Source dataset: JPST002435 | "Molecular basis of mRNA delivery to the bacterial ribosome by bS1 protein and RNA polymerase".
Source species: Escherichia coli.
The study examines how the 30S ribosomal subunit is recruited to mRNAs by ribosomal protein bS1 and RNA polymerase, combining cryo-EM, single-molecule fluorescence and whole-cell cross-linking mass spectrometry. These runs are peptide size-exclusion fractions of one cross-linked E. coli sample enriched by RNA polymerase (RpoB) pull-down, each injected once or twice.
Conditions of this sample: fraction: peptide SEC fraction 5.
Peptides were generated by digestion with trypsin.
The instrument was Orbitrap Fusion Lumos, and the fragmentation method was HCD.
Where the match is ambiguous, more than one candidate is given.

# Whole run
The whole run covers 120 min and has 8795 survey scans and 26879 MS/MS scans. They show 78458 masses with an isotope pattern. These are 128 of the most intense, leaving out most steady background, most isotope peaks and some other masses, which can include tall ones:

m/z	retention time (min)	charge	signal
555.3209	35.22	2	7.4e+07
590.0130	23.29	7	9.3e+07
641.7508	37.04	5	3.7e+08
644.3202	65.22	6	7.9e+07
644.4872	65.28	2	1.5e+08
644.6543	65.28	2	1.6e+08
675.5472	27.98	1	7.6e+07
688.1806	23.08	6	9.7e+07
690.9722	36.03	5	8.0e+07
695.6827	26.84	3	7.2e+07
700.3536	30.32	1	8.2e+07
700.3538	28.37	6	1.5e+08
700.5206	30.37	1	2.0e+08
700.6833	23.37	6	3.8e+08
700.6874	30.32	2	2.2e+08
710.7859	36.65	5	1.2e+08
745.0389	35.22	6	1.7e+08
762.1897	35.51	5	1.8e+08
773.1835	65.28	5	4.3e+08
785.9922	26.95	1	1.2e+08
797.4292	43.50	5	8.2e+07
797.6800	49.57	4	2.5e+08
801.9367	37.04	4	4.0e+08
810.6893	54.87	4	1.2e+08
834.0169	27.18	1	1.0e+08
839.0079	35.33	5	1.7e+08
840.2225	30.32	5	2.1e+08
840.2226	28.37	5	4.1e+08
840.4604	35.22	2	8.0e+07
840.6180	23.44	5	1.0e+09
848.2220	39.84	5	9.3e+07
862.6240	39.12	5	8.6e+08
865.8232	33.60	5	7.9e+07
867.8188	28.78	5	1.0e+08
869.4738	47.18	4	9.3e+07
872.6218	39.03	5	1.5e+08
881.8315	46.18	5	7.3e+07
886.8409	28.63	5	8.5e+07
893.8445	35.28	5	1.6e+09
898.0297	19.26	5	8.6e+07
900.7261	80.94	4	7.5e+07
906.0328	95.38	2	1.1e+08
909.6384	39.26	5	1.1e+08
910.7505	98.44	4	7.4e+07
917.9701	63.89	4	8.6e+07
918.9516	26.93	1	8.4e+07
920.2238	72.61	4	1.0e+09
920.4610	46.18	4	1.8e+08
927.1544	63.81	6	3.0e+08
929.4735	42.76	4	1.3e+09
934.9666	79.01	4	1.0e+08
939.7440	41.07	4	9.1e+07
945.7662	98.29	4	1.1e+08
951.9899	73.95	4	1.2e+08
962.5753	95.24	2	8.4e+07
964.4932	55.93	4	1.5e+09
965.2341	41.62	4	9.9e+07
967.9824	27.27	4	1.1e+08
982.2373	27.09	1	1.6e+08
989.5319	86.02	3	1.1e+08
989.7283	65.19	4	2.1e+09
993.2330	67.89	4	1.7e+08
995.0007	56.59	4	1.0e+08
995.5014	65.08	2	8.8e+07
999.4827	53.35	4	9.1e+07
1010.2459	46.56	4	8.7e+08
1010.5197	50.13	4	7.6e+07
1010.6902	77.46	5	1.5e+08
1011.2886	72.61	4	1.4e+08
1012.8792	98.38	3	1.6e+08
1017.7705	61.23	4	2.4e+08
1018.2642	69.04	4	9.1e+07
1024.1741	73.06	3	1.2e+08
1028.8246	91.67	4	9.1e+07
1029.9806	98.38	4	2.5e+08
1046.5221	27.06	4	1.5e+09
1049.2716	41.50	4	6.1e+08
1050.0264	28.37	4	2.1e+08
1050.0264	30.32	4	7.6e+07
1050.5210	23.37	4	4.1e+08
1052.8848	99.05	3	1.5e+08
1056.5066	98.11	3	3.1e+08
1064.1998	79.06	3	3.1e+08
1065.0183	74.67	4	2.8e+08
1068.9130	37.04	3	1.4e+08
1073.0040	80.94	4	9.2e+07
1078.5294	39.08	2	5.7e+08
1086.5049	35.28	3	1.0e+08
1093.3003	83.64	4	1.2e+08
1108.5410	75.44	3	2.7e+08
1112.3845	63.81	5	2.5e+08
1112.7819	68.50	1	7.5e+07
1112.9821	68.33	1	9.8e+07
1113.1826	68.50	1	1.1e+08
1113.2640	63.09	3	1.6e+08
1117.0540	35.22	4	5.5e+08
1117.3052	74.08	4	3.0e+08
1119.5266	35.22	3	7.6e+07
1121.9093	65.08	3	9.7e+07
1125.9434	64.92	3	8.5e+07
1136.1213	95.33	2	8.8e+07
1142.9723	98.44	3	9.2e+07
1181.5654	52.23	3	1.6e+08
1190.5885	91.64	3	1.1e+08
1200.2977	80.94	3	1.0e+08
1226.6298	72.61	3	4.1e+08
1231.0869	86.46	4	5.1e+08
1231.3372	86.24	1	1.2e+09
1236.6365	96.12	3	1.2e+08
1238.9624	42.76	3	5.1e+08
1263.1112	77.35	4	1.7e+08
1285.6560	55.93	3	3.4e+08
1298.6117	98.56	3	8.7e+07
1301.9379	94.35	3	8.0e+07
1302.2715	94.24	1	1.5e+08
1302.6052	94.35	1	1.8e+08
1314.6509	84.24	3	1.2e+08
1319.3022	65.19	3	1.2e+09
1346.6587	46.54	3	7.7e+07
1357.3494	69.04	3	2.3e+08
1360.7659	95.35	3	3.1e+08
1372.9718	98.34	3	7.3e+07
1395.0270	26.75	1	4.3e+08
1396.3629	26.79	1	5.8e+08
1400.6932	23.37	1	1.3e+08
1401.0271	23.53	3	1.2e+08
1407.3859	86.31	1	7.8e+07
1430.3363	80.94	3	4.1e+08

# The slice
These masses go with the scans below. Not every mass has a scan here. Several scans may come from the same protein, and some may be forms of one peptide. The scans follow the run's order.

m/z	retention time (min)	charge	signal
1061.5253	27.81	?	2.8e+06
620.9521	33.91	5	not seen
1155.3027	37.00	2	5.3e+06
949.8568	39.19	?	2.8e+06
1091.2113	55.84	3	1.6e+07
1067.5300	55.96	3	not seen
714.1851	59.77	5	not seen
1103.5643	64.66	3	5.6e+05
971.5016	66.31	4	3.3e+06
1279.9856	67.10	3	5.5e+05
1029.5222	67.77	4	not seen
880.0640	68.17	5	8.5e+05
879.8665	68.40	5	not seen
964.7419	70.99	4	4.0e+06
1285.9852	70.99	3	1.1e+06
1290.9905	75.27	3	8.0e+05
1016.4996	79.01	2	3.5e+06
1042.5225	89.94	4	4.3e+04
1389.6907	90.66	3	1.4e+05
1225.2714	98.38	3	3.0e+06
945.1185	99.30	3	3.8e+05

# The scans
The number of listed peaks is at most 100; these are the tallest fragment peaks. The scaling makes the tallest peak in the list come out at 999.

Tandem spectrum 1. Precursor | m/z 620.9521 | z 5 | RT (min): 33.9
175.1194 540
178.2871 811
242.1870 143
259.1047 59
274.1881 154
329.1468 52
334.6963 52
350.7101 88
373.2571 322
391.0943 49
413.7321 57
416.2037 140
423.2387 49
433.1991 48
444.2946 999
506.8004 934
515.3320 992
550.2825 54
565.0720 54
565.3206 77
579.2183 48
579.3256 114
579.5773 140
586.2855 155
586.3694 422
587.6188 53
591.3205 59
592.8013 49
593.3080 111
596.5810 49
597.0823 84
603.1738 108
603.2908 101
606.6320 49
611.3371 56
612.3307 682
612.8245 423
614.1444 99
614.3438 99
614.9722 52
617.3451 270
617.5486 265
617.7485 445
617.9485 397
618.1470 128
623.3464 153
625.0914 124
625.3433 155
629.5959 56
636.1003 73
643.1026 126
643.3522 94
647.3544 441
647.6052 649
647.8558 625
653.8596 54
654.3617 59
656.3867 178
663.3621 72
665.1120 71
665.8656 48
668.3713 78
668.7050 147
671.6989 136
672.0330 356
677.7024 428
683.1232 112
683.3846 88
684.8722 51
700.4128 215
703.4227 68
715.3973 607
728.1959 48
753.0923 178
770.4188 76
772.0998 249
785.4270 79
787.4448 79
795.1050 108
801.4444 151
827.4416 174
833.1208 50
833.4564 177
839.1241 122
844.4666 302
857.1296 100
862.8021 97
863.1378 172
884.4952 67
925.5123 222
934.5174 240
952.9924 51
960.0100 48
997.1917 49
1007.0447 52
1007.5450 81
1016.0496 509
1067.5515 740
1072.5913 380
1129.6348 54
Suggested sequence: IPAHMIIIASHRPDITTYLLGSNAAAVVR (confidence 0.99)
Annotated peaks: y1+ at 175.12 | int GSN at 259.10 | y2+ at 274.19 | y7++ at 350.71 | y3+ at 373.26 | y9-H2O++ at 413.73 | y4+ at 444.29 | y5+ at 515.33 | b5+ at 550.28 | y6+ at 586.37 | prec-NH3^5 at 617.55 | prec-NH3^5 13C at 617.75 | prec-NH3^5 13C2 at 617.95 | prec-NH3^5 13C3 at 618.15 | b17+++ at 623.35 | b6+ at 663.36 | b18+++ at 677.70 | y7-NH3+ at 683.38 | y7+ at 700.41 | b19+++ at 715.40 | b20+++ at 753.09 | y8-NH3+ at 770.42 | b21+++ at 772.10 | y8+ at 787.44 | y9-NH3+ at 827.44 | b23+++ at 839.12 | y9+ at 844.47 | b24+++ at 862.80 | b24+++ 13C at 863.14 | b17-H2O++ at 925.51 | b17++ at 934.52 | b18-H2O++ at 1007.04 | b18-NH3++ at 1007.55 | b18++ at 1016.05 | b19++ at 1072.59

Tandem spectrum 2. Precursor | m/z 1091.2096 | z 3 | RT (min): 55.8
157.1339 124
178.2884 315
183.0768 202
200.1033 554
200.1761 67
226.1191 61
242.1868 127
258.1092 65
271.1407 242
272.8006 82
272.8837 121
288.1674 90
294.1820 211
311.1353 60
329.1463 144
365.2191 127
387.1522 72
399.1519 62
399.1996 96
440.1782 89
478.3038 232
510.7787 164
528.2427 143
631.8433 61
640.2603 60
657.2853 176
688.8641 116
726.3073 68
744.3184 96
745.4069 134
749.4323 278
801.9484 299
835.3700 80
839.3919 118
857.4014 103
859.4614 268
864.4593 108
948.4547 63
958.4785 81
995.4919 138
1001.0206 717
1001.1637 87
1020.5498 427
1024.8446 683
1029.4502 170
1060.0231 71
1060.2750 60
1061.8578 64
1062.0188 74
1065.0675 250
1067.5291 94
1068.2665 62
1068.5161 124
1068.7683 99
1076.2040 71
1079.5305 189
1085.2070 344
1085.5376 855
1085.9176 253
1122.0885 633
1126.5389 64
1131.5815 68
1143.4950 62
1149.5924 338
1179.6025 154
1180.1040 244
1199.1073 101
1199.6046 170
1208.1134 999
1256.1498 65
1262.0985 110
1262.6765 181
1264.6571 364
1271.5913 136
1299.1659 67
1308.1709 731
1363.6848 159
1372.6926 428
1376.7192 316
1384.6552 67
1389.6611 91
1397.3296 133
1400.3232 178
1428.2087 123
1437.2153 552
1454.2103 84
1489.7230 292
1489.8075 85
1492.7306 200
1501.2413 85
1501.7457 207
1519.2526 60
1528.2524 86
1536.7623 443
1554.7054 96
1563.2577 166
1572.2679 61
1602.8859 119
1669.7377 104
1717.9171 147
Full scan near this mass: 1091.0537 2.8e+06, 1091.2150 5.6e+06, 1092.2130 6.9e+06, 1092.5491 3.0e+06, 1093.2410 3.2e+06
Suggested sequence: AQAQEESLGDNKPADDLLNLEGVDRDLAFK (confidence 0.99)
Annotated peaks: b2-NH3+ at 183.08 | b2+ at 200.10 | int QE at 258.11 | b3+ at 271.14 | y5-H2O++ at 288.17 | y2+ at 294.18 | int AQE-H2O at 311.14 | int AQE at 329.15 | y3+ at 365.22 | int QEE at 387.15 | int PADD at 399.15 | b4+ at 399.20 | y4+ at 478.30 | y9++ at 510.78 | b5+ at 528.24 | y11++ at 631.84 | b6-NH3+ at 640.26 | b6+ at 657.29 | y12++ at 688.86 | b7-H2O+ at 726.31 | b7+ at 744.32 | y13++ at 745.41 | y6+ at 749.43 | y14++ at 801.95 | b16++ at 835.37 | b8-H2O+ at 839.39 | b8+ at 857.40 | y15++ at 859.46 | y7+ at 864.46 | b18++ at 948.45 | y18++ at 1001.02 | y27+++ at 1001.16 | y9+ at 1020.55 | y28+++ at 1024.84 | b10+ at 1029.45 | b20++ at 1062.02 | y19++ at 1065.07 | y29+++ at 1067.53 | prec-H2O+++ at 1085.21 | prec-NH3+++ at 1085.54 | y20++ at 1122.09 | b21++ at 1126.54 | y10-H2O+ at 1131.58 | b11+ at 1143.50 | y10+ at 1149.59 | y21++ at 1179.60 | y21++ 13C at 1180.10 | y22-H2O++ at 1199.11 | y22-NH3++ at 1199.60 | y22++ at 1208.11 | y23-NH3++ at 1256.15 | b24++ at 1262.10 | y11+ at 1262.68 | y23++ at 1264.66 | b12+ at 1271.59 | y24-H2O++ at 1299.17 | y24++ at 1308.17 | y25-H2O++ at 1363.68 | y25++ at 1372.69 | y12+ at 1376.72 | y26-H2O++ at 1428.21 | y26++ at 1437.22 | b27++ at 1454.21 | b28++ at 1489.72 | y13+ at 1489.81 | y27-NH3++ at 1492.73 | y27++ at 1501.24 | y27++ 13C at 1501.75 | y28-NH3++ at 1528.25 | y28++ at 1536.76 | b15+ at 1554.71 | b29++ at 1563.26 | y14+ at 1602.89 | b16+ at 1669.74 | y15+ at 1717.92

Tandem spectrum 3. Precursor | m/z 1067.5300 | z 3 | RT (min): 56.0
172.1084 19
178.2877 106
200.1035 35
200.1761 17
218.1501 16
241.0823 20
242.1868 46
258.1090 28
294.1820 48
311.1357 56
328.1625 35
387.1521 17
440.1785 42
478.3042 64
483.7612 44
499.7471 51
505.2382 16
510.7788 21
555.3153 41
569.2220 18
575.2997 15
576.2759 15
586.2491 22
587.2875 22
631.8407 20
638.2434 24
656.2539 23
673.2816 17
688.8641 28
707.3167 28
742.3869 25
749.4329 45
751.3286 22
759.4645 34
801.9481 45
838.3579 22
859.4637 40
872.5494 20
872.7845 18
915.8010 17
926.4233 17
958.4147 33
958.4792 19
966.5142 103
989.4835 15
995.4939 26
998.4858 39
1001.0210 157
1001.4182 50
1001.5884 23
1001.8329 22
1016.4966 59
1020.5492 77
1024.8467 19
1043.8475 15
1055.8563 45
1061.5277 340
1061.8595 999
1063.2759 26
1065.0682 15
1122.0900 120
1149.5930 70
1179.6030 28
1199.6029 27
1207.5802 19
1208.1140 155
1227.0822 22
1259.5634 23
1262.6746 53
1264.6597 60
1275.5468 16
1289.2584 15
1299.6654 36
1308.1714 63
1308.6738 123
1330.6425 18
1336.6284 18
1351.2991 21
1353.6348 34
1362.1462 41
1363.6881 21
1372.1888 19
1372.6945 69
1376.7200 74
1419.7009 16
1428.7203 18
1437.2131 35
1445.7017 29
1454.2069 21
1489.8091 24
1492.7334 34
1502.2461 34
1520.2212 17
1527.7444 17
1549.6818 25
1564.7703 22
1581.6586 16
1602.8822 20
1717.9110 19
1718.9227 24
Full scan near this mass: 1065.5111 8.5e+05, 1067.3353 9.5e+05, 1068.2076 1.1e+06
Compared with scan 2, the neutral mass is about 71.04 Da lighter. Shared peaks include scan 2's y20++, y21++, y22++, y23++, y24++, y25++, y26++ and y28+++. Moved by the same mass: scan 2's b3+ to 200.10 (b2+ here), b4+ to 328.16 (b3+ here), b6+ to 586.25 (b5+ here), b7+ to 673.28 (b6+ here), b10+ to 958.41 (b9+ here).
Suggested sequence: QAQEESLGDNKPADDLLNLEGVDRDLAFK (confidence 0.99)
Annotated peaks: a2+ at 172.11 | b2+ at 200.10 | int QE at 258.11 | y2+ at 294.18 | b3-NH3+ at 311.14 | b3+ at 328.16 | int QEE at 387.15 | b4-NH3+ at 440.18 | y4+ at 478.30 | y9++ at 510.78 | b5-NH3+ at 569.22 | y10++ at 575.30 | b5+ at 586.25 | y11++ at 631.84 | b6-NH3+ at 656.25 | b6+ at 673.28 | y12++ at 688.86 | y6+ at 749.43 | y14++ at 801.95 | y15++ at 859.46 | b9+ at 958.41 | y26+++ at 958.48 | y18++ at 1001.02 | y9+ at 1020.55 | y28+++ at 1024.85 | prec-H2O+++ at 1061.53 | prec-NH3+++ at 1061.86 | y19++ at 1065.07 | y20++ at 1122.09 | y10+ at 1149.59 | y21++ at 1179.60 | y22-NH3++ at 1199.60 | y22++ at 1208.11 | y11+ at 1262.67 | y23++ at 1264.66 | y24-NH3++ at 1299.67 | y24++ at 1308.17 | y24++ 13C at 1308.67 | b25-NH3++ at 1353.63 | b25++ at 1362.15 | y25-H2O++ at 1363.69 | y25++ at 1372.69 | y12+ at 1376.72 | y26++ at 1437.21 | b27-NH3++ at 1445.70 | b27++ at 1454.21 | y13+ at 1489.81 | y27-NH3++ at 1492.73 | b28++ at 1527.74 | b15-NH3+ at 1581.66 | y14+ at 1602.88 | y15+ at 1717.91 | y15+ 13C at 1718.92

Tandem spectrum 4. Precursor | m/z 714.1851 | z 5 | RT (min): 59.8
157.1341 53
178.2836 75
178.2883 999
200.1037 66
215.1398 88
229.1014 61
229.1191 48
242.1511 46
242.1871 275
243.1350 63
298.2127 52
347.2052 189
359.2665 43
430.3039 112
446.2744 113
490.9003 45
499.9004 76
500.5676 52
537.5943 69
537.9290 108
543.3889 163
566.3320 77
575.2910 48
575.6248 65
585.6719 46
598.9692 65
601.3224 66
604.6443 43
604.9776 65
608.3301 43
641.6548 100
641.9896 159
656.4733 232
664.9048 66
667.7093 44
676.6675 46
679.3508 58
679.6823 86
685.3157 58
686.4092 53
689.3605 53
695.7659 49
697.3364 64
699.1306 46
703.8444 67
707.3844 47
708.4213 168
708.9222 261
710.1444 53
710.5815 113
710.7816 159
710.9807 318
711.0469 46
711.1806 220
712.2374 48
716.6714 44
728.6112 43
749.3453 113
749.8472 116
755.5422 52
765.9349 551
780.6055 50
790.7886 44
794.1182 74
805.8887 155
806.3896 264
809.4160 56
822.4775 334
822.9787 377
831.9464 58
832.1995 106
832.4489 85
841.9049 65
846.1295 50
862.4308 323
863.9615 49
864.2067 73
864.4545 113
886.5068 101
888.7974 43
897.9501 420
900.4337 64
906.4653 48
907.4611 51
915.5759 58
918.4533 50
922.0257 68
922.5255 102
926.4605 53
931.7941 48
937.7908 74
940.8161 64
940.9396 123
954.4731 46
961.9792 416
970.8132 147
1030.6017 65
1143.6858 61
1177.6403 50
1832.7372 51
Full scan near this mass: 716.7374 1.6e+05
Suggested sequence: LEM(ox)YLHEAQTHQLLAQLDSGKLDC(cam)VILALVK isolated at M+1 (confidence 0.90)
Annotated peaks: a2+ at 215.14 | b2+ at 243.14 | int LLA at 298.21 | y3+ at 359.27 | y4+ at 430.30 | b12+++ at 499.90 | b13+++ at 537.59 | b13+++ 13C at 537.93 | y5+ at 543.39 | b14+++ at 575.29 | b14+++ 13C at 575.62 | b15+++ at 598.97 | b16+++ at 641.65 | b16+++ 13C at 641.99 | y6+ at 656.47 | y12++ at 664.90 | b17+++ at 679.35 | b17+++ 13C at 679.68 | b11++ at 685.32 | y13++ at 708.42 | y13++ 13C at 708.92 | prec-NH3^5 at 710.58 | prec-NH3^5 13C at 710.78 | prec-NH3^5 13C2 at 710.98 | prec-NH3^5 13C3 at 711.18 | b12++ at 749.35 | b12++ 13C at 749.85 | y7+ at 755.54 | y14++ at 765.93 | b13++ at 805.89 | b13++ 13C at 806.39 | y15++ at 822.48 | y15++ 13C at 822.98 | b14++ at 862.43 | y16++ at 886.51 | b15++ at 897.95 | y8+ at 915.58 | y17++ at 922.03 | y17++ 13C at 922.53 | b24+++ at 937.79 | b16++ at 961.98 | b25+++ at 970.81 | y9+ at 1030.60 | y10+ at 1143.69

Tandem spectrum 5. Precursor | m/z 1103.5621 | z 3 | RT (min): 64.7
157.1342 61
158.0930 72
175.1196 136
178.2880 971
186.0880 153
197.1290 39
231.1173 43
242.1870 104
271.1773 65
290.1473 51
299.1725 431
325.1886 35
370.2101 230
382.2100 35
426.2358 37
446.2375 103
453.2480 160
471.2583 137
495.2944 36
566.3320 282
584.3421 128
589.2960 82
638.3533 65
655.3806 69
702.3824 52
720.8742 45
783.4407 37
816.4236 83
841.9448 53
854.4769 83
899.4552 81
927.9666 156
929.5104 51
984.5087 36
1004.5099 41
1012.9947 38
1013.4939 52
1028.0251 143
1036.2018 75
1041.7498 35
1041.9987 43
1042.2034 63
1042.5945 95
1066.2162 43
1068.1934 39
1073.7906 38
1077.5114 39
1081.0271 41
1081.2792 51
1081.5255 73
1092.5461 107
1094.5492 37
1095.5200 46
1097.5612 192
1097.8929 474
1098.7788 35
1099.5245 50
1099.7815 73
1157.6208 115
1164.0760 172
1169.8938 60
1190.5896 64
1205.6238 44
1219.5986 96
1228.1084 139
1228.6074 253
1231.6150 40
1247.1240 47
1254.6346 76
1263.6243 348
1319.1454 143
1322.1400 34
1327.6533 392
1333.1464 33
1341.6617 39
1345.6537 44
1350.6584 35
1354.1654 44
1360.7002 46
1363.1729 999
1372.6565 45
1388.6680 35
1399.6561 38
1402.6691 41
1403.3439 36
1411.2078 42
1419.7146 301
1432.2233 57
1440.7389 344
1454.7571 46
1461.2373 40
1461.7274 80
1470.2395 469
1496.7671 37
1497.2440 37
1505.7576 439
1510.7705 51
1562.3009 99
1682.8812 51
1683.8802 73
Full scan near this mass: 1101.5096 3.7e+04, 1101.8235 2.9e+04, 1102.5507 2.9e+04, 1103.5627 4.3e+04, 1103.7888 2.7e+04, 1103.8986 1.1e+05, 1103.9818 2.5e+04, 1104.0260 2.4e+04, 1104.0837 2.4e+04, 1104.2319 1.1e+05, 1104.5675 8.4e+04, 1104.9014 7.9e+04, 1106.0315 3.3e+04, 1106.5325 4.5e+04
Suggested sequence: NALATIAQAQE(me)ESLGDNKPADDLLNLE(me)GVDR (confidence 0.70) / NALATIAQAQEE(me)SLGDNKPADDLLNLE(me)GVDR (confidence 0.15)
Annotated peaks for the first candidate: a2+ at 158.09 | y1+ at 175.12 | b2+ at 186.09 | a3+ at 271.18 | y2+ at 290.15 | b3+ at 299.17 | b4+ at 370.21 | y4+ at 446.24 | b5-H2O+ at 453.25 | b5+ at 471.26 | b6-H2O+ at 566.33 | b6+ at 584.34 | y5+ at 589.30 | b7-NH3+ at 638.35 | b7+ at 655.38 | y6+ at 702.38 | y13++ at 720.87 | b8+ at 783.44 | y7+ at 816.42 | y15++ at 841.94 | b9+ at 854.48 | y16++ at 899.46 | y17++ at 927.97 | y8+ at 929.51 | y18++ at 984.51 | y19++ at 1028.03 | y9+ at 1042.59 | y20++ at 1092.55 | prec-H2O+++ at 1097.56 | prec-NH3+++ at 1097.89 | y10+ at 1157.62 | y21++ at 1164.08 | b23++ at 1190.59 | y22-NH3++ at 1219.60 | y22++ at 1228.11 | y22++ 13C at 1228.61 | b24++ at 1247.12 | b12+ at 1254.63 | y23++ at 1263.62 | y24-NH3++ at 1319.15 | y24++ at 1327.65 | b13+ at 1341.66 | y25-H2O++ at 1354.17 | b26++ at 1360.70 | y25++ at 1363.17 | y26-NH3++ at 1411.21 | y26++ at 1419.71 | b27++ at 1432.22 | y13+ at 1440.74 | b14+ at 1454.76 | y27-H2O++ at 1461.24 | y27-NH3++ at 1461.73 | y27++ at 1470.24 | y28-NH3++ at 1497.24 | y28++ at 1505.76 | y29++ at 1562.30 | y15+ at 1682.88 | y15+ 13C at 1683.88

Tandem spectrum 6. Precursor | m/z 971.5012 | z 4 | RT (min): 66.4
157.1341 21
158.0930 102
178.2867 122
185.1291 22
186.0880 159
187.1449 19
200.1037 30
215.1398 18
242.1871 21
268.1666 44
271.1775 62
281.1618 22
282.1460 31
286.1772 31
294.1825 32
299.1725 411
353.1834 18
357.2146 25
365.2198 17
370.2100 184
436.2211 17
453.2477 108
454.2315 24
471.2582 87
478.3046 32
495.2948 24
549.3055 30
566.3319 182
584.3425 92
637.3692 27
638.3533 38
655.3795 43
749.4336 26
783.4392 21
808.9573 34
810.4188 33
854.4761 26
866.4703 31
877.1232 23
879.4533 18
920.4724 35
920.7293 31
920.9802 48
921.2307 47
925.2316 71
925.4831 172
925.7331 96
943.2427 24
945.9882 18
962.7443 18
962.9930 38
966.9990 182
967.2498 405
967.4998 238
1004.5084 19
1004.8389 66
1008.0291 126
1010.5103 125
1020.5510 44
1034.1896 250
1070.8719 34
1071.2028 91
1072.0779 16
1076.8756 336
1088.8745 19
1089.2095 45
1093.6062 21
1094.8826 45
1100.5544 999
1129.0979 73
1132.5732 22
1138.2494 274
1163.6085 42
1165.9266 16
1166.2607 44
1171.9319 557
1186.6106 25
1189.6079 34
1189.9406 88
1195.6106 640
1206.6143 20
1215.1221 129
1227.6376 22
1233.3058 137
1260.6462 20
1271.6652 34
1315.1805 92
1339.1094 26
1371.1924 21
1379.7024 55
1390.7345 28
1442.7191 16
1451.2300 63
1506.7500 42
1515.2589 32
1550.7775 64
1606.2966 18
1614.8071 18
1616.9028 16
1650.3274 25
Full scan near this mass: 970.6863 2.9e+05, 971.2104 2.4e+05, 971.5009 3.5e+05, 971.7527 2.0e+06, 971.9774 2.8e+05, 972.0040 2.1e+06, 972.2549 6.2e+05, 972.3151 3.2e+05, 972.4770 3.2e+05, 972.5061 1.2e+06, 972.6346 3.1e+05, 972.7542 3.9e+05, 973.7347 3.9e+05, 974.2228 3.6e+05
Against scan 2, this peptide measures about 611.37 Da heavier. The peaks in common include that scan's y2+, y3+, y4+, y6+ and y9+.
Suggested sequence: NALATIAQAQE(me)ESLGDNKPADDLLNLE(me)GVDRDLAFK (confidence 0.75) / NALATIAQAQEE(me)SLGDNKPADDLLNLE(me)GVDRDLAFK (confidence 0.10)
Annotated peaks for the first candidate: int AL-CO at 157.13 | a2+ at 158.09 | int AL at 185.13 | b2+ at 186.09 | int TI-CO at 187.14 | int AQ at 200.10 | int TI at 215.14 | int LAT-H2O at 268.17 | a3+ at 271.18 | b3-H2O+ at 281.16 | b3-NH3+ at 282.15 | int LAT at 286.18 | y2+ at 294.18 | b3+ at 299.17 | b4-NH3+ at 353.18 | int ALAT at 357.21 | y3+ at 365.22 | b4+ at 370.21 | b5-H2O+ at 453.25 | b5-NH3+ at 454.23 | b5+ at 471.26 | y4+ at 478.30 | b6-H2O+ at 566.33 | b6+ at 584.34 | b7-H2O+ at 637.37 | b7-NH3+ at 638.35 | b7+ at 655.38 | y6+ at 749.43 | b8+ at 783.44 | y14++ at 808.96 | y22+++ at 810.42 | b9+ at 854.48 | y15++ at 866.47 | y24+++ at 877.12 | y34++++ at 925.23 | y34++++ 13C at 925.48 | y34++++ 13C2 at 925.73 | prec-H2O++++ at 967.00 | prec-NH3++++ at 967.25 | prec-NH3++++ 13C at 967.50 | y18++ at 1008.03 | y27+++ at 1010.51 | y9+ at 1020.55 | y28+++ at 1034.19 | y19++ at 1072.08 | y29+++ at 1076.88 | y30+++ at 1100.55 | y20++ at 1129.10 | y31+++ at 1138.25 | y10+ at 1163.61 | y32+++ at 1171.93 | y21++ at 1186.61 | y33+++ at 1195.61 | y22-NH3++ at 1206.61 | y22++ at 1215.12 | y34+++ at 1233.31 | y23++ at 1271.67 | y24++ at 1315.18 | y25-NH3++ at 1371.19 | y25++ at 1379.70 | y12+ at 1390.73 | y26-NH3++ at 1442.72 | y26++ at 1451.23 | y27-NH3++ at 1506.75 | y27++ at 1515.26 | y28++ at 1550.78 | y29-NH3++ at 1606.30 | y29++ at 1614.81 | y14+ at 1616.90 | y30++ at 1650.33

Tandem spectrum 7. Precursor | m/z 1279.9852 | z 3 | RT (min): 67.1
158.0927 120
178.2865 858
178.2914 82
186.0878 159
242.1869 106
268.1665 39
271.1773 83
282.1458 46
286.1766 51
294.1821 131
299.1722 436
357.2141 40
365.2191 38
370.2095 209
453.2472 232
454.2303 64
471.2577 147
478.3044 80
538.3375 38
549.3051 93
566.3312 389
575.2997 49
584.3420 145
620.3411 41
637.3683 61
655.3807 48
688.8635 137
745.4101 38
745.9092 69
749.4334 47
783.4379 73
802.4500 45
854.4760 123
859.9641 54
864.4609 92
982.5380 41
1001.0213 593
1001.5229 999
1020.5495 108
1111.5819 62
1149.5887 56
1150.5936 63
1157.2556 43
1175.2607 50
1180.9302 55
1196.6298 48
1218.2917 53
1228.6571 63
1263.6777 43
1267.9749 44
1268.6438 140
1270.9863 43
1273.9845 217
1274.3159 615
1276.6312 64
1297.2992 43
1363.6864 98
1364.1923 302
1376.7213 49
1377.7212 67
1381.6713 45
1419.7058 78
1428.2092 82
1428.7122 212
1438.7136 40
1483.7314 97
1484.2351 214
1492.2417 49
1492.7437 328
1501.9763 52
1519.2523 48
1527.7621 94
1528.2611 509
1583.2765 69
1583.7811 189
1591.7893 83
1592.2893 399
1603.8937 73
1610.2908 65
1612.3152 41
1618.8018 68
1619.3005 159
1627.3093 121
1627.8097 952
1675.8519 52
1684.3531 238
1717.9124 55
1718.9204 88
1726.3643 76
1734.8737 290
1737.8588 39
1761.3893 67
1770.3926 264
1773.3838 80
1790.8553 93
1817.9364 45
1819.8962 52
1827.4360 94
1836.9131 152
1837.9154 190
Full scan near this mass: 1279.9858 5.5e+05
Against scan 2, this peptide measures about 566.33 Da heavier. The peaks in common include that scan's y7+, y9+, y10+, y12+, y12++, y13++, y15+ and y18++. Shifted by that mass: that scan's b12+ to 1837.92 (b18+ here).
Suggested sequence: NALATIAQAQEESLGDN(-nh3)KPADDLLNLEGVDRDLAFK (confidence 0.65)
Annotated peaks: a2+ at 158.09 | b2+ at 186.09 | int LAT-H2O at 268.17 | a3+ at 271.18 | b3-NH3+ at 282.15 | int LAT at 286.18 | y2+ at 294.18 | b3+ at 299.17 | int ALAT at 357.21 | y3+ at 365.22 | b4+ at 370.21 | b5-H2O+ at 453.25 | b5-NH3+ at 454.23 | b5+ at 471.26 | y4+ at 478.30 | b6-H2O+ at 566.33 | y10++ at 575.30 | b6+ at 584.34 | b7-H2O+ at 637.37 | b7+ at 655.38 | y12++ at 688.86 | y13++ at 745.41 | y13++ 13C at 745.91 | y6+ at 749.43 | b8+ at 783.44 | b9+ at 854.48 | y7+ at 864.46 | b10+ at 982.54 | y18++ at 1001.02 | y18++ 13C at 1001.52 | y9+ at 1020.55 | b11+ at 1111.58 | y10+ at 1149.59 | y10+ 13C at 1150.59 | y34+++ at 1218.29 | prec-H2O+++ at 1273.98 | prec-NH3+++ at 1274.32 | y25++ at 1364.19 | y12+ at 1376.72 | y12+ 13C at 1377.72 | y26-H2O++ at 1419.71 | y26++ at 1428.71 | y27-H2O++ at 1483.73 | y27-NH3++ at 1484.24 | y27++ at 1492.74 | y28-H2O++ at 1519.25 | y28++ at 1528.26 | y29-H2O++ at 1583.28 | y29-NH3++ at 1583.78 | y29++ at 1592.29 | y30-H2O++ at 1618.80 | y30-NH3++ at 1619.30 | y30++ at 1627.81 | y31++ at 1684.35 | y15+ at 1717.91 | y15+ 13C at 1718.92 | y32-NH3++ at 1726.36 | y32++ at 1734.87 | y33-H2O++ at 1761.39 | y33++ at 1770.39 | y34-H2O++ at 1817.94 | b18-H2O+ at 1819.90 | b18+ at 1837.92

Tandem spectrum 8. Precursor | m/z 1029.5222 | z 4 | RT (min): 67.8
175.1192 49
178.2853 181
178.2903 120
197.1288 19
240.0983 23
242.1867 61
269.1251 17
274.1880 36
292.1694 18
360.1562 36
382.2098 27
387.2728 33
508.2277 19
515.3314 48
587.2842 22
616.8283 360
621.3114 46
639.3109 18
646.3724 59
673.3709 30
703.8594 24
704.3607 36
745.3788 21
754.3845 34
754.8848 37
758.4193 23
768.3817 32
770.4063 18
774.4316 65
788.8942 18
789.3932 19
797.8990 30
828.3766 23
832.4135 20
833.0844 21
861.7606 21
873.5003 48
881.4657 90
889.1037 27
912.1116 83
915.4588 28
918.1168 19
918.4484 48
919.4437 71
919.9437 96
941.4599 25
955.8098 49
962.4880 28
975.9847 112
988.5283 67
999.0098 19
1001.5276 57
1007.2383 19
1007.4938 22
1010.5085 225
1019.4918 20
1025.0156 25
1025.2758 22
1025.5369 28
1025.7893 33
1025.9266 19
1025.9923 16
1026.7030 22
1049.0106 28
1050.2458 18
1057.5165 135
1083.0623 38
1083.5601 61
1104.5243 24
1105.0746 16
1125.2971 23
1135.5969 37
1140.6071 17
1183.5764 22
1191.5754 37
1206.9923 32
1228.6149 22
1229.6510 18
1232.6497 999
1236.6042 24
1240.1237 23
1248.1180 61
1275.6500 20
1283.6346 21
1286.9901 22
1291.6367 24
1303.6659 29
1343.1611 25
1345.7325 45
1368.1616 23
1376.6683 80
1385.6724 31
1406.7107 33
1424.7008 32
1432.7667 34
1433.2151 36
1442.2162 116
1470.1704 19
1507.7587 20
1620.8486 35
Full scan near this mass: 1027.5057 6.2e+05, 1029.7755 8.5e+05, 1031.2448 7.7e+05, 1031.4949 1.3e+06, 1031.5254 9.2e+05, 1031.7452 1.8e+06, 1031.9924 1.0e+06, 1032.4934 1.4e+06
Suggested sequence: NQHQIFLEPEGLTSNEIYPNGISTSLPFDVQMQIVR (confidence 0.99)
Annotated peaks: y1+ at 175.12 | int PNG at 269.13 | y2+ at 274.19 | int PFD at 360.16 | int PNGI at 382.21 | y3+ at 387.27 | b4+ at 508.23 | y4+ at 515.33 | int PFDVQ at 587.28 | y10++ at 616.83 | b5+ at 621.31 | y5+ at 646.37 | y11++ at 673.37 | b12++ at 703.86 | b12++ 13C at 704.36 | b13-H2O++ at 745.38 | b13++ at 754.38 | b13++ 13C at 754.88 | b6+ at 768.38 | y6+ at 774.43 | b14-H2O++ at 788.89 | b14-NH3++ at 789.39 | b14++ at 797.90 | y7+ at 873.50 | b7+ at 881.47 | b16++ at 919.44 | b16++ 13C at 919.94 | b17++ at 975.98 | y8+ at 988.53 | y18++ at 1001.53 | b8+ at 1010.51 | prec-H2O++++ at 1025.02 | b18-NH3++ at 1049.01 | b18++ at 1057.52 | y19++ at 1083.06 | y19++ 13C at 1083.56 | y9+ at 1135.60 | b21++ at 1191.58 | y10+ at 1232.65 | b10+ at 1236.60 | b22++ at 1248.12 | b23++ at 1291.64 | y11+ at 1345.73 | b25-H2O++ at 1376.67 | b25++ at 1385.67 | b12+ at 1406.71 | y12+ at 1432.77 | b26-H2O++ at 1433.22 | b26++ at 1442.22 | b13+ at 1507.76 | y14+ at 1620.85

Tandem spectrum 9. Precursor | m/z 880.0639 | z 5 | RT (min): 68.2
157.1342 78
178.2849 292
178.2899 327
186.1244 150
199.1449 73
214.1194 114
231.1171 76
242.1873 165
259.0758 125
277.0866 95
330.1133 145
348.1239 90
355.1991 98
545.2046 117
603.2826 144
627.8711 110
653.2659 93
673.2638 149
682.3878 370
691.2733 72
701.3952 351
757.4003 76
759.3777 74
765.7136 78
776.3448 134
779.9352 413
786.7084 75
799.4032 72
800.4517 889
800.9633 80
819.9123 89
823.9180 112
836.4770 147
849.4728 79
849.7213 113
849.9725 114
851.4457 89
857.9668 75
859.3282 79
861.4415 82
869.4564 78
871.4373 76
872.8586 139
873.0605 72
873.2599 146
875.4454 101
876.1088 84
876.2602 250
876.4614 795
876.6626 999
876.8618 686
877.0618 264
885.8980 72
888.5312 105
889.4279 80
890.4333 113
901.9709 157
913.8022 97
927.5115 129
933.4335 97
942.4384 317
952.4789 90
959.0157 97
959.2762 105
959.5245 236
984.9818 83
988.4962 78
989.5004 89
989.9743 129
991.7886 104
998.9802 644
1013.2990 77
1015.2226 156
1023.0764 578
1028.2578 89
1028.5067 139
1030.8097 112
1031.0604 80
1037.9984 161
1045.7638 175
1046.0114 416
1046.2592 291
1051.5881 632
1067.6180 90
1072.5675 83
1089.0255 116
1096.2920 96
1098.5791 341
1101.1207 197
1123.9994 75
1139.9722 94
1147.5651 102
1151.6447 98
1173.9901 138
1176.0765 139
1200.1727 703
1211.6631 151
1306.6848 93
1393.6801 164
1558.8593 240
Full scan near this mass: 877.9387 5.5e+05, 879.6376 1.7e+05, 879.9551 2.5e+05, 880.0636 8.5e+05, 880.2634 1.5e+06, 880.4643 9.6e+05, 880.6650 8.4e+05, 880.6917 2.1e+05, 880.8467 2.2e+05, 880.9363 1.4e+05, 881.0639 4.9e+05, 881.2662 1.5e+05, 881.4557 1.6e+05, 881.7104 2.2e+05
Suggested sequence: EM(ox)ASQQGETMSGPLHIGLIPTVGPYLLPHIIPMLHQTFPK isolated at M+1 (confidence 0.90)
Annotated peaks: b2-H2O+ at 259.08 | b2+ at 277.09 | b3-H2O+ at 330.11 | b3+ at 348.12 | int SGPL at 355.20 | b5-H2O+ at 545.20 | b6-H2O+ at 673.26 | y17+++ at 682.39 | b6+ at 691.27 | y18+++ at 701.40 | y6+ at 757.40 | y13++ at 779.94 | y21+++ at 800.45 | y14++ at 836.48 | b8-H2O+ at 859.33 | prec-H2O^5 at 876.26 | prec-NH3^5 at 876.46 | prec-NH3^5 13C at 876.66 | prec-NH3^5 13C2 at 876.86 | prec-NH3^5 13C3 at 877.06 | b17++ at 885.90 | b18-H2O++ at 933.43 | b18++ at 942.44 | b19-H2O++ at 989.97 | b19++ at 998.98 | y17++ at 1023.08 | y18++ at 1051.59 | b21-H2O++ at 1089.03 | y30+++ at 1096.29 | y9+ at 1098.58 | y19++ at 1101.12 | y31+++ at 1139.97 | b22++ at 1147.57 | y20++ at 1151.64 | b23++ at 1176.08 | y21++ at 1200.17 | y10+ at 1211.66 | y13+ at 1558.86

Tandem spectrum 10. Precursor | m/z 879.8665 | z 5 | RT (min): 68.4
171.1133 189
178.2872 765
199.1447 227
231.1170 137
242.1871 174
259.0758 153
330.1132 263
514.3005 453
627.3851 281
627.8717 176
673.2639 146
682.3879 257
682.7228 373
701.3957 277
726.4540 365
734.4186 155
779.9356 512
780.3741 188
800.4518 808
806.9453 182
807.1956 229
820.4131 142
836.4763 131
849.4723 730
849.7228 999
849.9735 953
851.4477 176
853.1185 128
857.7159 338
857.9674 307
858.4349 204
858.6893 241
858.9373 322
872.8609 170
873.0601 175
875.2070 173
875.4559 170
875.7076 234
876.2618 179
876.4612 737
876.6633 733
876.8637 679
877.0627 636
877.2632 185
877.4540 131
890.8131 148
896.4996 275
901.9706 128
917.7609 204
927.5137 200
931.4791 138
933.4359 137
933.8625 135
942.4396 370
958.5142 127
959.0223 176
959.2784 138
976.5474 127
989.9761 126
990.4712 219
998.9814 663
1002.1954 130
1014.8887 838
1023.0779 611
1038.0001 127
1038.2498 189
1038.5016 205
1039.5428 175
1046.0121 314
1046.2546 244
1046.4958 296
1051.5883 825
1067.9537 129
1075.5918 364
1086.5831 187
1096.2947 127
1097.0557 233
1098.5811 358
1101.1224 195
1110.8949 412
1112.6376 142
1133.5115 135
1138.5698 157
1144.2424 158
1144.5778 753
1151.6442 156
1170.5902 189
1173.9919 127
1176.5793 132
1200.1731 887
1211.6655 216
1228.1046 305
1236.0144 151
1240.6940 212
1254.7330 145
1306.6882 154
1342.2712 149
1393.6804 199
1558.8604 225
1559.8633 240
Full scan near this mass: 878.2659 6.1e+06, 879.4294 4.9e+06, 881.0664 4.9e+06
Suggested sequence: EM(ox)ASQQGETMSGPLHIGLIPTVGPYLLPHIIPMLHQTFPK (confidence 0.90)
Annotated peaks: b2-H2O+ at 259.08 | b3-H2O+ at 330.11 | b6-H2O+ at 673.26 | y17+++ at 682.39 | y17+++ 13C at 682.72 | y18+++ at 701.40 | y19+++ at 734.42 | y13++ at 779.94 | y21+++ at 800.45 | y14++ at 836.48 | prec-H2O^5 at 876.26 | prec-NH3^5 at 876.46 | prec-NH3^5 13C at 876.66 | prec-NH3^5 13C2 at 876.86 | prec-NH3^5 13C3 at 877.06 | b18-H2O++ at 933.44 | b18++ at 942.44 | b19-H2O++ at 989.98 | b19-NH3++ at 990.47 | b19++ at 998.98 | y17++ at 1023.08 | b20-H2O++ at 1038.50 | y18++ at 1051.59 | y30+++ at 1096.29 | y9+ at 1098.58 | y19++ at 1101.12 | b22-H2O++ at 1138.57 | y20++ at 1151.64 | y21++ at 1200.17 | y10+ at 1211.67 | y13+ at 1558.86 | y13+ 13C at 1559.86

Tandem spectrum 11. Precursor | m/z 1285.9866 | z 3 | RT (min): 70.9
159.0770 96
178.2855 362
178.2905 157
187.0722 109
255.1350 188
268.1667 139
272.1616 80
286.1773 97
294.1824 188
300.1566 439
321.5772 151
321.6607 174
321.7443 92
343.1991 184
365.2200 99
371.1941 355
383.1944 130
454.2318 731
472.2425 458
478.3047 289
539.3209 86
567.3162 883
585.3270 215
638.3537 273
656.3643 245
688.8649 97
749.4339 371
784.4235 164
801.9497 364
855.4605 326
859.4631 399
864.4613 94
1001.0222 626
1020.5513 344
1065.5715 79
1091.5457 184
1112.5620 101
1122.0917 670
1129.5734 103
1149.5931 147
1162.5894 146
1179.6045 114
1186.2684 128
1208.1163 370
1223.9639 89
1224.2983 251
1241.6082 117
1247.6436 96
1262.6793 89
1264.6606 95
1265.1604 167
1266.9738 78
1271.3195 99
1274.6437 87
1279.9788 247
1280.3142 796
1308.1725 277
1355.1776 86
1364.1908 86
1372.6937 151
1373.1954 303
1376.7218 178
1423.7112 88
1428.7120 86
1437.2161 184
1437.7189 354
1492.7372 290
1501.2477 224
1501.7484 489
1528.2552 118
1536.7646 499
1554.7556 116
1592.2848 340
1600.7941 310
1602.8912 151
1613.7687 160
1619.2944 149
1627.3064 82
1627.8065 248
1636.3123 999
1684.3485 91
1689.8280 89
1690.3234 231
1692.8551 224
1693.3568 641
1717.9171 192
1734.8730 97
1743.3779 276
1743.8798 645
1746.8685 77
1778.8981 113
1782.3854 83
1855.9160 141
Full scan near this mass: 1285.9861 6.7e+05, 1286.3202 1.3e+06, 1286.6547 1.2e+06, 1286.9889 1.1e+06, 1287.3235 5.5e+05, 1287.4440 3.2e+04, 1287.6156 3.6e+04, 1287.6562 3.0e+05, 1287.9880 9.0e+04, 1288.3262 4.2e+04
Compared with scan 2, the neutral mass is about 584.33 Da heavier. Recurring here: scan 2's y21++, y22++, y23++, y24++, y25++, y26++, y27++ and y28++. Shifted by that mass: that scan's b2+ to 784.42 (b8+ here), b3+ to 855.46 (b9+ here), b5+ to 1112.56 (b11+ here), b6+ to 1241.61 (b12+ here), b10+ to 1613.77 (b16+ here).
Suggested sequence: N(deam)ALATIAQAQEESLGDNKPADDLLNLEGVDRDLAFK (confidence 0.99)
Annotated peaks: a2+ at 159.08 | b2+ at 187.07 | int LAT-H2O at 268.17 | a3+ at 272.16 | int LAT at 286.18 | y2+ at 294.18 | b3+ at 300.16 | a4+ at 343.20 | y3+ at 365.22 | b4+ at 371.19 | b5-H2O+ at 454.23 | b5+ at 472.24 | y4+ at 478.30 | b6-H2O+ at 567.32 | b6+ at 585.33 | b7-H2O+ at 638.35 | b7+ at 656.36 | y12++ at 688.86 | y6+ at 749.43 | b8+ at 784.42 | y14++ at 801.95 | b9+ at 855.46 | y15++ at 859.46 | y7+ at 864.46 | y18++ at 1001.02 | y9+ at 1020.55 | b11+ at 1112.56 | y20++ at 1122.09 | y10+ at 1149.59 | y21++ at 1179.60 | y33+++ at 1186.27 | y22++ at 1208.12 | y34+++ at 1223.96 | y34+++ 13C at 1224.30 | b12+ at 1241.61 | y35+++ at 1247.64 | y11+ at 1262.68 | y23++ at 1264.66 | y23++ 13C at 1265.16 | prec-H2O+++ at 1279.98 | prec-NH3+++ at 1280.31 | y24++ at 1308.17 | y25-NH3++ at 1364.19 | y25++ at 1372.69 | y25++ 13C at 1373.20 | y12+ at 1376.72 | b14-H2O+ at 1423.71 | y26-NH3++ at 1428.71 | y26++ at 1437.22 | y26++ 13C at 1437.72 | y27-NH3++ at 1492.74 | y27++ at 1501.25 | y27++ 13C at 1501.75 | y28-NH3++ at 1528.26 | y28++ at 1536.76 | y29-NH3++ at 1592.28 | y29++ at 1600.79 | y14+ at 1602.89 | b16+ at 1613.77 | y30-H2O++ at 1627.31 | y30-NH3++ at 1627.81 | y30++ at 1636.31 | y31-NH3++ at 1684.35 | b32++ at 1689.83 | b32++ 13C at 1690.32 | y31++ at 1692.86 | y31++ 13C at 1693.36 | y15+ at 1717.92 | y32-NH3++ at 1734.87 | y32++ at 1743.38 | y32++ 13C at 1743.88 | y33++ at 1778.90 | b18+ at 1855.92

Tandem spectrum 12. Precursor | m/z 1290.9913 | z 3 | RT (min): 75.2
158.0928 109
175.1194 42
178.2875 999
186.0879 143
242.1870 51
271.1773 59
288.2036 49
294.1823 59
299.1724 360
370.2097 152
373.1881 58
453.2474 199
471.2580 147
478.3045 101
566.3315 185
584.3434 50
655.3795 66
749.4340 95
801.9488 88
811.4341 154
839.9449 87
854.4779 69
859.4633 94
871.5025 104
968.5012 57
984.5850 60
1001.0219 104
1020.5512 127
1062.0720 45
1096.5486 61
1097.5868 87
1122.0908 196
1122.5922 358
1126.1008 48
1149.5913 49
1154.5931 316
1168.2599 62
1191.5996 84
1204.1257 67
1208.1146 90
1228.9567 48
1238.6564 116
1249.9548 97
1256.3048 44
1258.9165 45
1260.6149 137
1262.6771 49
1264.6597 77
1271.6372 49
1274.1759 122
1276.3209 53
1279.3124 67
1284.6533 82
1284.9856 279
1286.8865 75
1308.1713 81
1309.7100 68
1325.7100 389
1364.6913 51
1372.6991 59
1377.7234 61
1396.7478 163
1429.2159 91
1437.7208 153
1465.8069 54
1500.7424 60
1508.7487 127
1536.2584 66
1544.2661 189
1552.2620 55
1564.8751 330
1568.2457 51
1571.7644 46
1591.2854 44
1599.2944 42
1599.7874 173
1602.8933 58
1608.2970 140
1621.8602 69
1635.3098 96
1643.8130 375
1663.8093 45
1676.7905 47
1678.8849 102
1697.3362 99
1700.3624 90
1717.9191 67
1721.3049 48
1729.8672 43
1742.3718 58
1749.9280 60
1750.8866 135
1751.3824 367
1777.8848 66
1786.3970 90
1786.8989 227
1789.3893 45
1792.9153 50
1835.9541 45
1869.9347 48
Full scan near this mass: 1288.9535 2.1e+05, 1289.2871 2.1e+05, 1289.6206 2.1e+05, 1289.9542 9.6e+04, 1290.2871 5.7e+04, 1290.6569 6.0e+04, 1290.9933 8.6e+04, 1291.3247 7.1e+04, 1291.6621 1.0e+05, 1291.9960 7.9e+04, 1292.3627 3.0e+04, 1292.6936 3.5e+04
Suggested sequence: unidentified

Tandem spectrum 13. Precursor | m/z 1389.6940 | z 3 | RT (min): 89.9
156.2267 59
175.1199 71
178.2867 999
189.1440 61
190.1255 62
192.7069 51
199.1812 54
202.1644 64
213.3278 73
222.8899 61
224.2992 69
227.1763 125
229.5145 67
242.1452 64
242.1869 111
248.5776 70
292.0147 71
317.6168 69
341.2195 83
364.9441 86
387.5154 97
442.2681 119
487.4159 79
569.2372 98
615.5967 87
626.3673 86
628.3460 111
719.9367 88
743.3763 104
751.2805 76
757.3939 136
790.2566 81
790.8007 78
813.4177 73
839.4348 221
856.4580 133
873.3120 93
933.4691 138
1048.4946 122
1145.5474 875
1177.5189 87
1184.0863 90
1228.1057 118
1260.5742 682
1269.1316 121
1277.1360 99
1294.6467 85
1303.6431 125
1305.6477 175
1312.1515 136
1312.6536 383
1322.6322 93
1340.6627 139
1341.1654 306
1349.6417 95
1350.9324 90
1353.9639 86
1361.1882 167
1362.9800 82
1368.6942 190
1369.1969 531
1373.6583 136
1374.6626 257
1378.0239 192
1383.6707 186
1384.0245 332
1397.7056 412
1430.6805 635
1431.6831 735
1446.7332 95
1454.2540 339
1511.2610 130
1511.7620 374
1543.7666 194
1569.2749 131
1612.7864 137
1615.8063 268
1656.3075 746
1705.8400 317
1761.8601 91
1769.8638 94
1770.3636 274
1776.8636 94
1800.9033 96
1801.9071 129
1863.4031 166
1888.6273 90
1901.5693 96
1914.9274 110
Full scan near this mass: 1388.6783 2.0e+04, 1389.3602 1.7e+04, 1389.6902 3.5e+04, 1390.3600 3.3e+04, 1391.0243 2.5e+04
Suggested sequence: ILNTWEVSSDEVLASQ(deam)EVHDISVAIGIDPDSDDLSQLR (confidence 0.70)
Annotated peaks: y1+ at 175.12 | a2+ at 199.18 | b2+ at 227.18 | b3+ at 341.22 | b4+ at 442.27 | b5+ at 628.35 | b6+ at 757.39 | b7-NH3+ at 839.43 | b7+ at 856.46 | y8+ at 933.47 | y9+ at 1048.49 | b10+ at 1145.55 | b21++ at 1184.09 | y11+ at 1260.57 | b23++ at 1277.14 | b24-H2O++ at 1303.64 | y24++ at 1305.65 | b24++ at 1312.65 | y25++ at 1341.17 | b25++ at 1369.20 | b12+ at 1373.66 | prec-H2O+++ at 1383.67 | prec-NH3+++ at 1384.02 | b26++ at 1397.71 | y13+ at 1430.68 | y13+ 13C at 1431.68 | b27++ at 1454.25 | b28++ at 1511.76 | y14+ at 1543.77 | y29++ at 1569.27 | y30++ at 1612.79 | y31++ at 1656.31 | y32++ at 1705.84 | y33-NH3++ at 1761.86 | y33++ at 1770.36 | y17+ at 1800.90 | y17+ 13C at 1801.91 | y34++ at 1863.40

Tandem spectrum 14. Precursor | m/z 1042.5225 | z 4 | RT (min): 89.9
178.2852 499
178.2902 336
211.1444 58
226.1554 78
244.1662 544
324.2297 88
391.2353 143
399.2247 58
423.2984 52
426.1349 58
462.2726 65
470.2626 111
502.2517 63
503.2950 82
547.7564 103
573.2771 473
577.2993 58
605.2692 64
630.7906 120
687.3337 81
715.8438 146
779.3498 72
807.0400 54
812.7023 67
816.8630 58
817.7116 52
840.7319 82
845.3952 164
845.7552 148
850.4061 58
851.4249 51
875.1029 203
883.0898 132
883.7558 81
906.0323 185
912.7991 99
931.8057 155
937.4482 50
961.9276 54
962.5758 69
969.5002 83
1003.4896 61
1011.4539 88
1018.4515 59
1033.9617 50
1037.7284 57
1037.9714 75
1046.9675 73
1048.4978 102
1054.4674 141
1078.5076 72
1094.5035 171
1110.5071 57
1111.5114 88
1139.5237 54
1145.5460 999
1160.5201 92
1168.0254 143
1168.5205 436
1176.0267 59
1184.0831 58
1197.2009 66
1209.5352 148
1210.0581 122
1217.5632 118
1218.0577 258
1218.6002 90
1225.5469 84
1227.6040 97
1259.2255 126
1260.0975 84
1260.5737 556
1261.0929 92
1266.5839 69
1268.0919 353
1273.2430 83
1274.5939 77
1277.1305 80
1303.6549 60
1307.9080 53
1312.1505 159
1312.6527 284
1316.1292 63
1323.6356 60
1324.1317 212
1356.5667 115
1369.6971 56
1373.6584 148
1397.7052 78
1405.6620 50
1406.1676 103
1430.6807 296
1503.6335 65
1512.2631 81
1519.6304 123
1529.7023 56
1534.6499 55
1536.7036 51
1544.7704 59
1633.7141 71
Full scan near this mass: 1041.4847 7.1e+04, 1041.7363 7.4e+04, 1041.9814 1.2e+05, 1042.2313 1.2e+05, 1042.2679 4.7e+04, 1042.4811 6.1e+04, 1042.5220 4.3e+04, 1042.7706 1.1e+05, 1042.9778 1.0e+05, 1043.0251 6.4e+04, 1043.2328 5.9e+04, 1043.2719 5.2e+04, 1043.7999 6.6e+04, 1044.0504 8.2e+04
Suggested sequence: ILNTWEVSSDEVLASQEVHDISVAIGIDPDSDDLSQLR isolated at M+1 (confidence 0.85)
Annotated peaks: int IGID at 399.22 | y4+ at 503.30 | y10++ at 573.28 | y11++ at 630.79 | y12++ at 687.33 | y13++ at 715.84 | y26+++ at 931.81 | y9+ at 1048.50 | b10+ at 1145.55 | y11+ at 1260.57 | b11+ at 1274.59 | b24++ at 1312.15 | b24++ 13C at 1312.65 | b12+ at 1373.66 | y13+ at 1430.68

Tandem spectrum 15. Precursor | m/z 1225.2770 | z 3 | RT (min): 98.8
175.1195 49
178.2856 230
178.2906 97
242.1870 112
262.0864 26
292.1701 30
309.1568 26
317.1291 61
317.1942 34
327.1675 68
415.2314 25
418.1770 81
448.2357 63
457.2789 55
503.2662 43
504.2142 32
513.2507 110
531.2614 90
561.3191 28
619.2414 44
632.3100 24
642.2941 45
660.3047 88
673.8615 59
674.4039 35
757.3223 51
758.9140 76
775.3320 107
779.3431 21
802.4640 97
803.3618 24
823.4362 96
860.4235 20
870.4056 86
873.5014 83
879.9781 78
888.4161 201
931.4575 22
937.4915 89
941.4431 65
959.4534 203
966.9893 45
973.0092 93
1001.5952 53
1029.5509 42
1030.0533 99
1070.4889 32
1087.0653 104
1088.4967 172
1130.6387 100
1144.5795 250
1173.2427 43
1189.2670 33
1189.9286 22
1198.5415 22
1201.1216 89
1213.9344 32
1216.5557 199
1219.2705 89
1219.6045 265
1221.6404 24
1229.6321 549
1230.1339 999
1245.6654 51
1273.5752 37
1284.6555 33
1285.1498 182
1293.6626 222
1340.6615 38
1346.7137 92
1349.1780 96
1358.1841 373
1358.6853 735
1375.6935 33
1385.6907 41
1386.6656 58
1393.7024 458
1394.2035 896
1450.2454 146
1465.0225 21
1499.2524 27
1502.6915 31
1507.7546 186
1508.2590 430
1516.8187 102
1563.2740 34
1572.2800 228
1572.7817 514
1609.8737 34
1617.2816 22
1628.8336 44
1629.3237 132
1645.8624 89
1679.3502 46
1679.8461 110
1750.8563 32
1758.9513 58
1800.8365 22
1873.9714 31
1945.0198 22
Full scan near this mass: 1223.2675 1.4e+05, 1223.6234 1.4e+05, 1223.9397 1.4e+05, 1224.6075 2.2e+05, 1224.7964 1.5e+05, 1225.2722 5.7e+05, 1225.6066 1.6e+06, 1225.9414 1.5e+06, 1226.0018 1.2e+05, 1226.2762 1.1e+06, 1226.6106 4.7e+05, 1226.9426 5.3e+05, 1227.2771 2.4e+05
Suggested sequence: GVC(cam)TLEDLAEQGIDDLADIEGLTDEKAGALIMAAR (confidence 0.99)
Annotated peaks: y1+ at 175.12 | int C(cam)T at 262.09 | b3+ at 317.13 | y3+ at 317.19 | b4+ at 418.18 | y4+ at 448.24 | a5+ at 503.27 | int C(cam)TLE at 504.21 | b5-H2O+ at 513.25 | b5+ at 531.26 | y5+ at 561.32 | a6+ at 632.31 | b6-H2O+ at 642.29 | b6+ at 660.30 | y13++ at 673.86 | y6+ at 674.40 | b7-H2O+ at 757.32 | y15++ at 758.91 | b7+ at 775.33 | y8+ at 802.46 | y16++ at 823.44 | a8+ at 860.42 | b8-H2O+ at 870.41 | y9+ at 873.50 | y17++ at 879.98 | b8+ at 888.42 | a9+ at 931.46 | y18++ at 937.49 | b9-H2O+ at 941.44 | b9+ at 959.45 | y19++ at 973.01 | y10+ at 1001.60 | y20++ at 1029.55 | y20++ 13C at 1030.05 | b10-H2O+ at 1070.49 | y21++ at 1087.07 | b10+ at 1088.50 | y11+ at 1130.64 | y22++ at 1144.58 | y33+++ at 1173.24 | b11-H2O+ at 1198.54 | y23++ at 1201.12 | b11+ at 1216.56 | prec-H2O+++ at 1219.27 | prec-NH3+++ at 1219.60 | y24++ at 1229.63 | y24++ 13C at 1230.13 | y12+ at 1245.67 | b12+ at 1273.58 | y25-H2O++ at 1284.66 | y25-NH3++ at 1285.15 | y25++ at 1293.66 | y13+ at 1346.71 | y26-H2O++ at 1349.18 | y26++ at 1358.18 | y26++ 13C at 1358.69 | b13+ at 1386.67 | y27++ at 1393.70 | y27++ 13C at 1394.20 | y28++ at 1450.25 | y29-NH3++ at 1499.25 | y29++ at 1507.75 | y29++ 13C at 1508.26 | y15+ at 1516.82 | y30-H2O++ at 1563.27 | y30++ at 1572.28 | y30++ 13C at 1572.78 | y31++ at 1628.83 | y31++ 13C at 1629.32 | y16+ at 1645.86 | y32++ at 1679.35 | y32++ 13C at 1679.85 | y33-NH3++ at 1750.86 | y17+ at 1758.95 | b17+ at 1800.84 | y18+ at 1873.97 | y19+ at 1945.02

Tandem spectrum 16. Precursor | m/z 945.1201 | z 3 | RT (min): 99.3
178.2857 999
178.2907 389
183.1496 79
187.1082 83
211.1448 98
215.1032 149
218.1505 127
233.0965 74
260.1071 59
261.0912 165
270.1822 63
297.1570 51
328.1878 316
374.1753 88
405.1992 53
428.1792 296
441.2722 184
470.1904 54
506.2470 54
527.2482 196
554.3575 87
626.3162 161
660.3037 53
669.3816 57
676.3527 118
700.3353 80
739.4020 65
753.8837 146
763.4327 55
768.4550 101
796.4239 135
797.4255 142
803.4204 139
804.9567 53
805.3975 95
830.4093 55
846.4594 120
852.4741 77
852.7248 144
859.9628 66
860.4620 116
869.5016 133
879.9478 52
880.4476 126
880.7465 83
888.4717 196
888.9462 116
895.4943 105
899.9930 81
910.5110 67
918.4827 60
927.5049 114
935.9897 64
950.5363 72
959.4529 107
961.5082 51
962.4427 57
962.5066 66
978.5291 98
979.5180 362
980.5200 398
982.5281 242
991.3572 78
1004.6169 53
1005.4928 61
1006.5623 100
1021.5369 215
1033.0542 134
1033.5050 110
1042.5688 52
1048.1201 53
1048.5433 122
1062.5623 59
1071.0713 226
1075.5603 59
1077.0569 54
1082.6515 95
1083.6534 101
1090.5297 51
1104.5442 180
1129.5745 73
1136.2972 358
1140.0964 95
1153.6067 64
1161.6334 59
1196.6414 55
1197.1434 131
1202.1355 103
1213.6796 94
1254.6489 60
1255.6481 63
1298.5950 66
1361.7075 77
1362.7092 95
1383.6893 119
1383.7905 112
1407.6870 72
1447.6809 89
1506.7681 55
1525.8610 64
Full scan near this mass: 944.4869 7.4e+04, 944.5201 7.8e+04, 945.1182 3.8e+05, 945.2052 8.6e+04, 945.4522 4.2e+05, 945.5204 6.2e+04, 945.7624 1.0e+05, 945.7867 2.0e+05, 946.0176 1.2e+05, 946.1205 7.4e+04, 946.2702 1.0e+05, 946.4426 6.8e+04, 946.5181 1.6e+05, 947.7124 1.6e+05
Suggested sequence: unassigned

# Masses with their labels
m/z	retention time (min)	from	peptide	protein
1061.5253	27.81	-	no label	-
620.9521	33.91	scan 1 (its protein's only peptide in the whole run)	IPAHMIIIASHRPDITTYLLGSNAAAVVR	uspF (rests on one peptide)
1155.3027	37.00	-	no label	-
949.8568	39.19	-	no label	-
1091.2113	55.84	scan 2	AQAQEESLGDNKPADDLLNLEGVDRDLAFK	nusA
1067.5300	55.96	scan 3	QAQEESLGDNKPADDLLNLEGVDRDLAFK	nusA
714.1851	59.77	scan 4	LEM(ox)YLHEAQTHQLLAQLDSGKLDC(cam)VILALVK isolated at M+1	oxyR
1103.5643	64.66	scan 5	NALATIAQAQE(me)ESLGDNKPADDLLNLE(me)GVDR (site uncertain)	nusA
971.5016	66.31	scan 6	NALATIAQAQE(me)ESLGDNKPADDLLNLE(me)GVDRDLAFK (site uncertain)	nusA
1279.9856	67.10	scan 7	NALATIAQAQEESLGDN(-nh3)KPADDLLNLEGVDRDLAFK (uncertain)	nusA, if the peptide is right
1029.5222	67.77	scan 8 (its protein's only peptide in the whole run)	NQHQIFLEPEGLTSNEIYPNGISTSLPFDVQMQIVR	mnmG (rests on one peptide)
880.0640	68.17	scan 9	EM(ox)ASQQGETMSGPLHIGLIPTVGPYLLPHIIPMLHQTFPK isolated at M+1	oxyR
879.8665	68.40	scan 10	EM(ox)ASQQGETMSGPLHIGLIPTVGPYLLPHIIPMLHQTFPK	oxyR
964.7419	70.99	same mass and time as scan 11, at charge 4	N(deam)ALATIAQAQEESLGDNKPADDLLNLEGVDRDLAFK	nusA
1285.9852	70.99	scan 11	N(deam)ALATIAQAQEESLGDNKPADDLLNLEGVDRDLAFK	nusA
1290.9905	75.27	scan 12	no label	-
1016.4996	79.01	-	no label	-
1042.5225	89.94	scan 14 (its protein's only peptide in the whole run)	ILNTWEVSSDEVLASQEVHDISVAIGIDPDSDDLSQLR isolated at M+1	parE (rests on one peptide)
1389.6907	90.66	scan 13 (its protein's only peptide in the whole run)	ILNTWEVSSDEVLASQ(deam)EVHDISVAIGIDPDSDDLSQLR (uncertain)	parE, if the peptide is right (rests on one peptide)
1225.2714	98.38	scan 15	GVC(cam)TLEDLAEQGIDDLADIEGLTDEKAGALIMAAR	nusA
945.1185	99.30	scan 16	no label	-

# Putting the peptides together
- Scans 2, 3, 5, 6, 11 and 15: 5 peptides of Transcription termination/antitermination protein NusA (nusA, P0AFF8). These scans cover residues 412-447 and 452-486 of its 495 residues. Scan 7 may belong here too.
- Scans 4, 9 and 10: 2 peptides of Hydrogen peroxide-inducible genes activator (oxyR, P0ACQ6). These scans cover residues 80-150 of its 305 residues.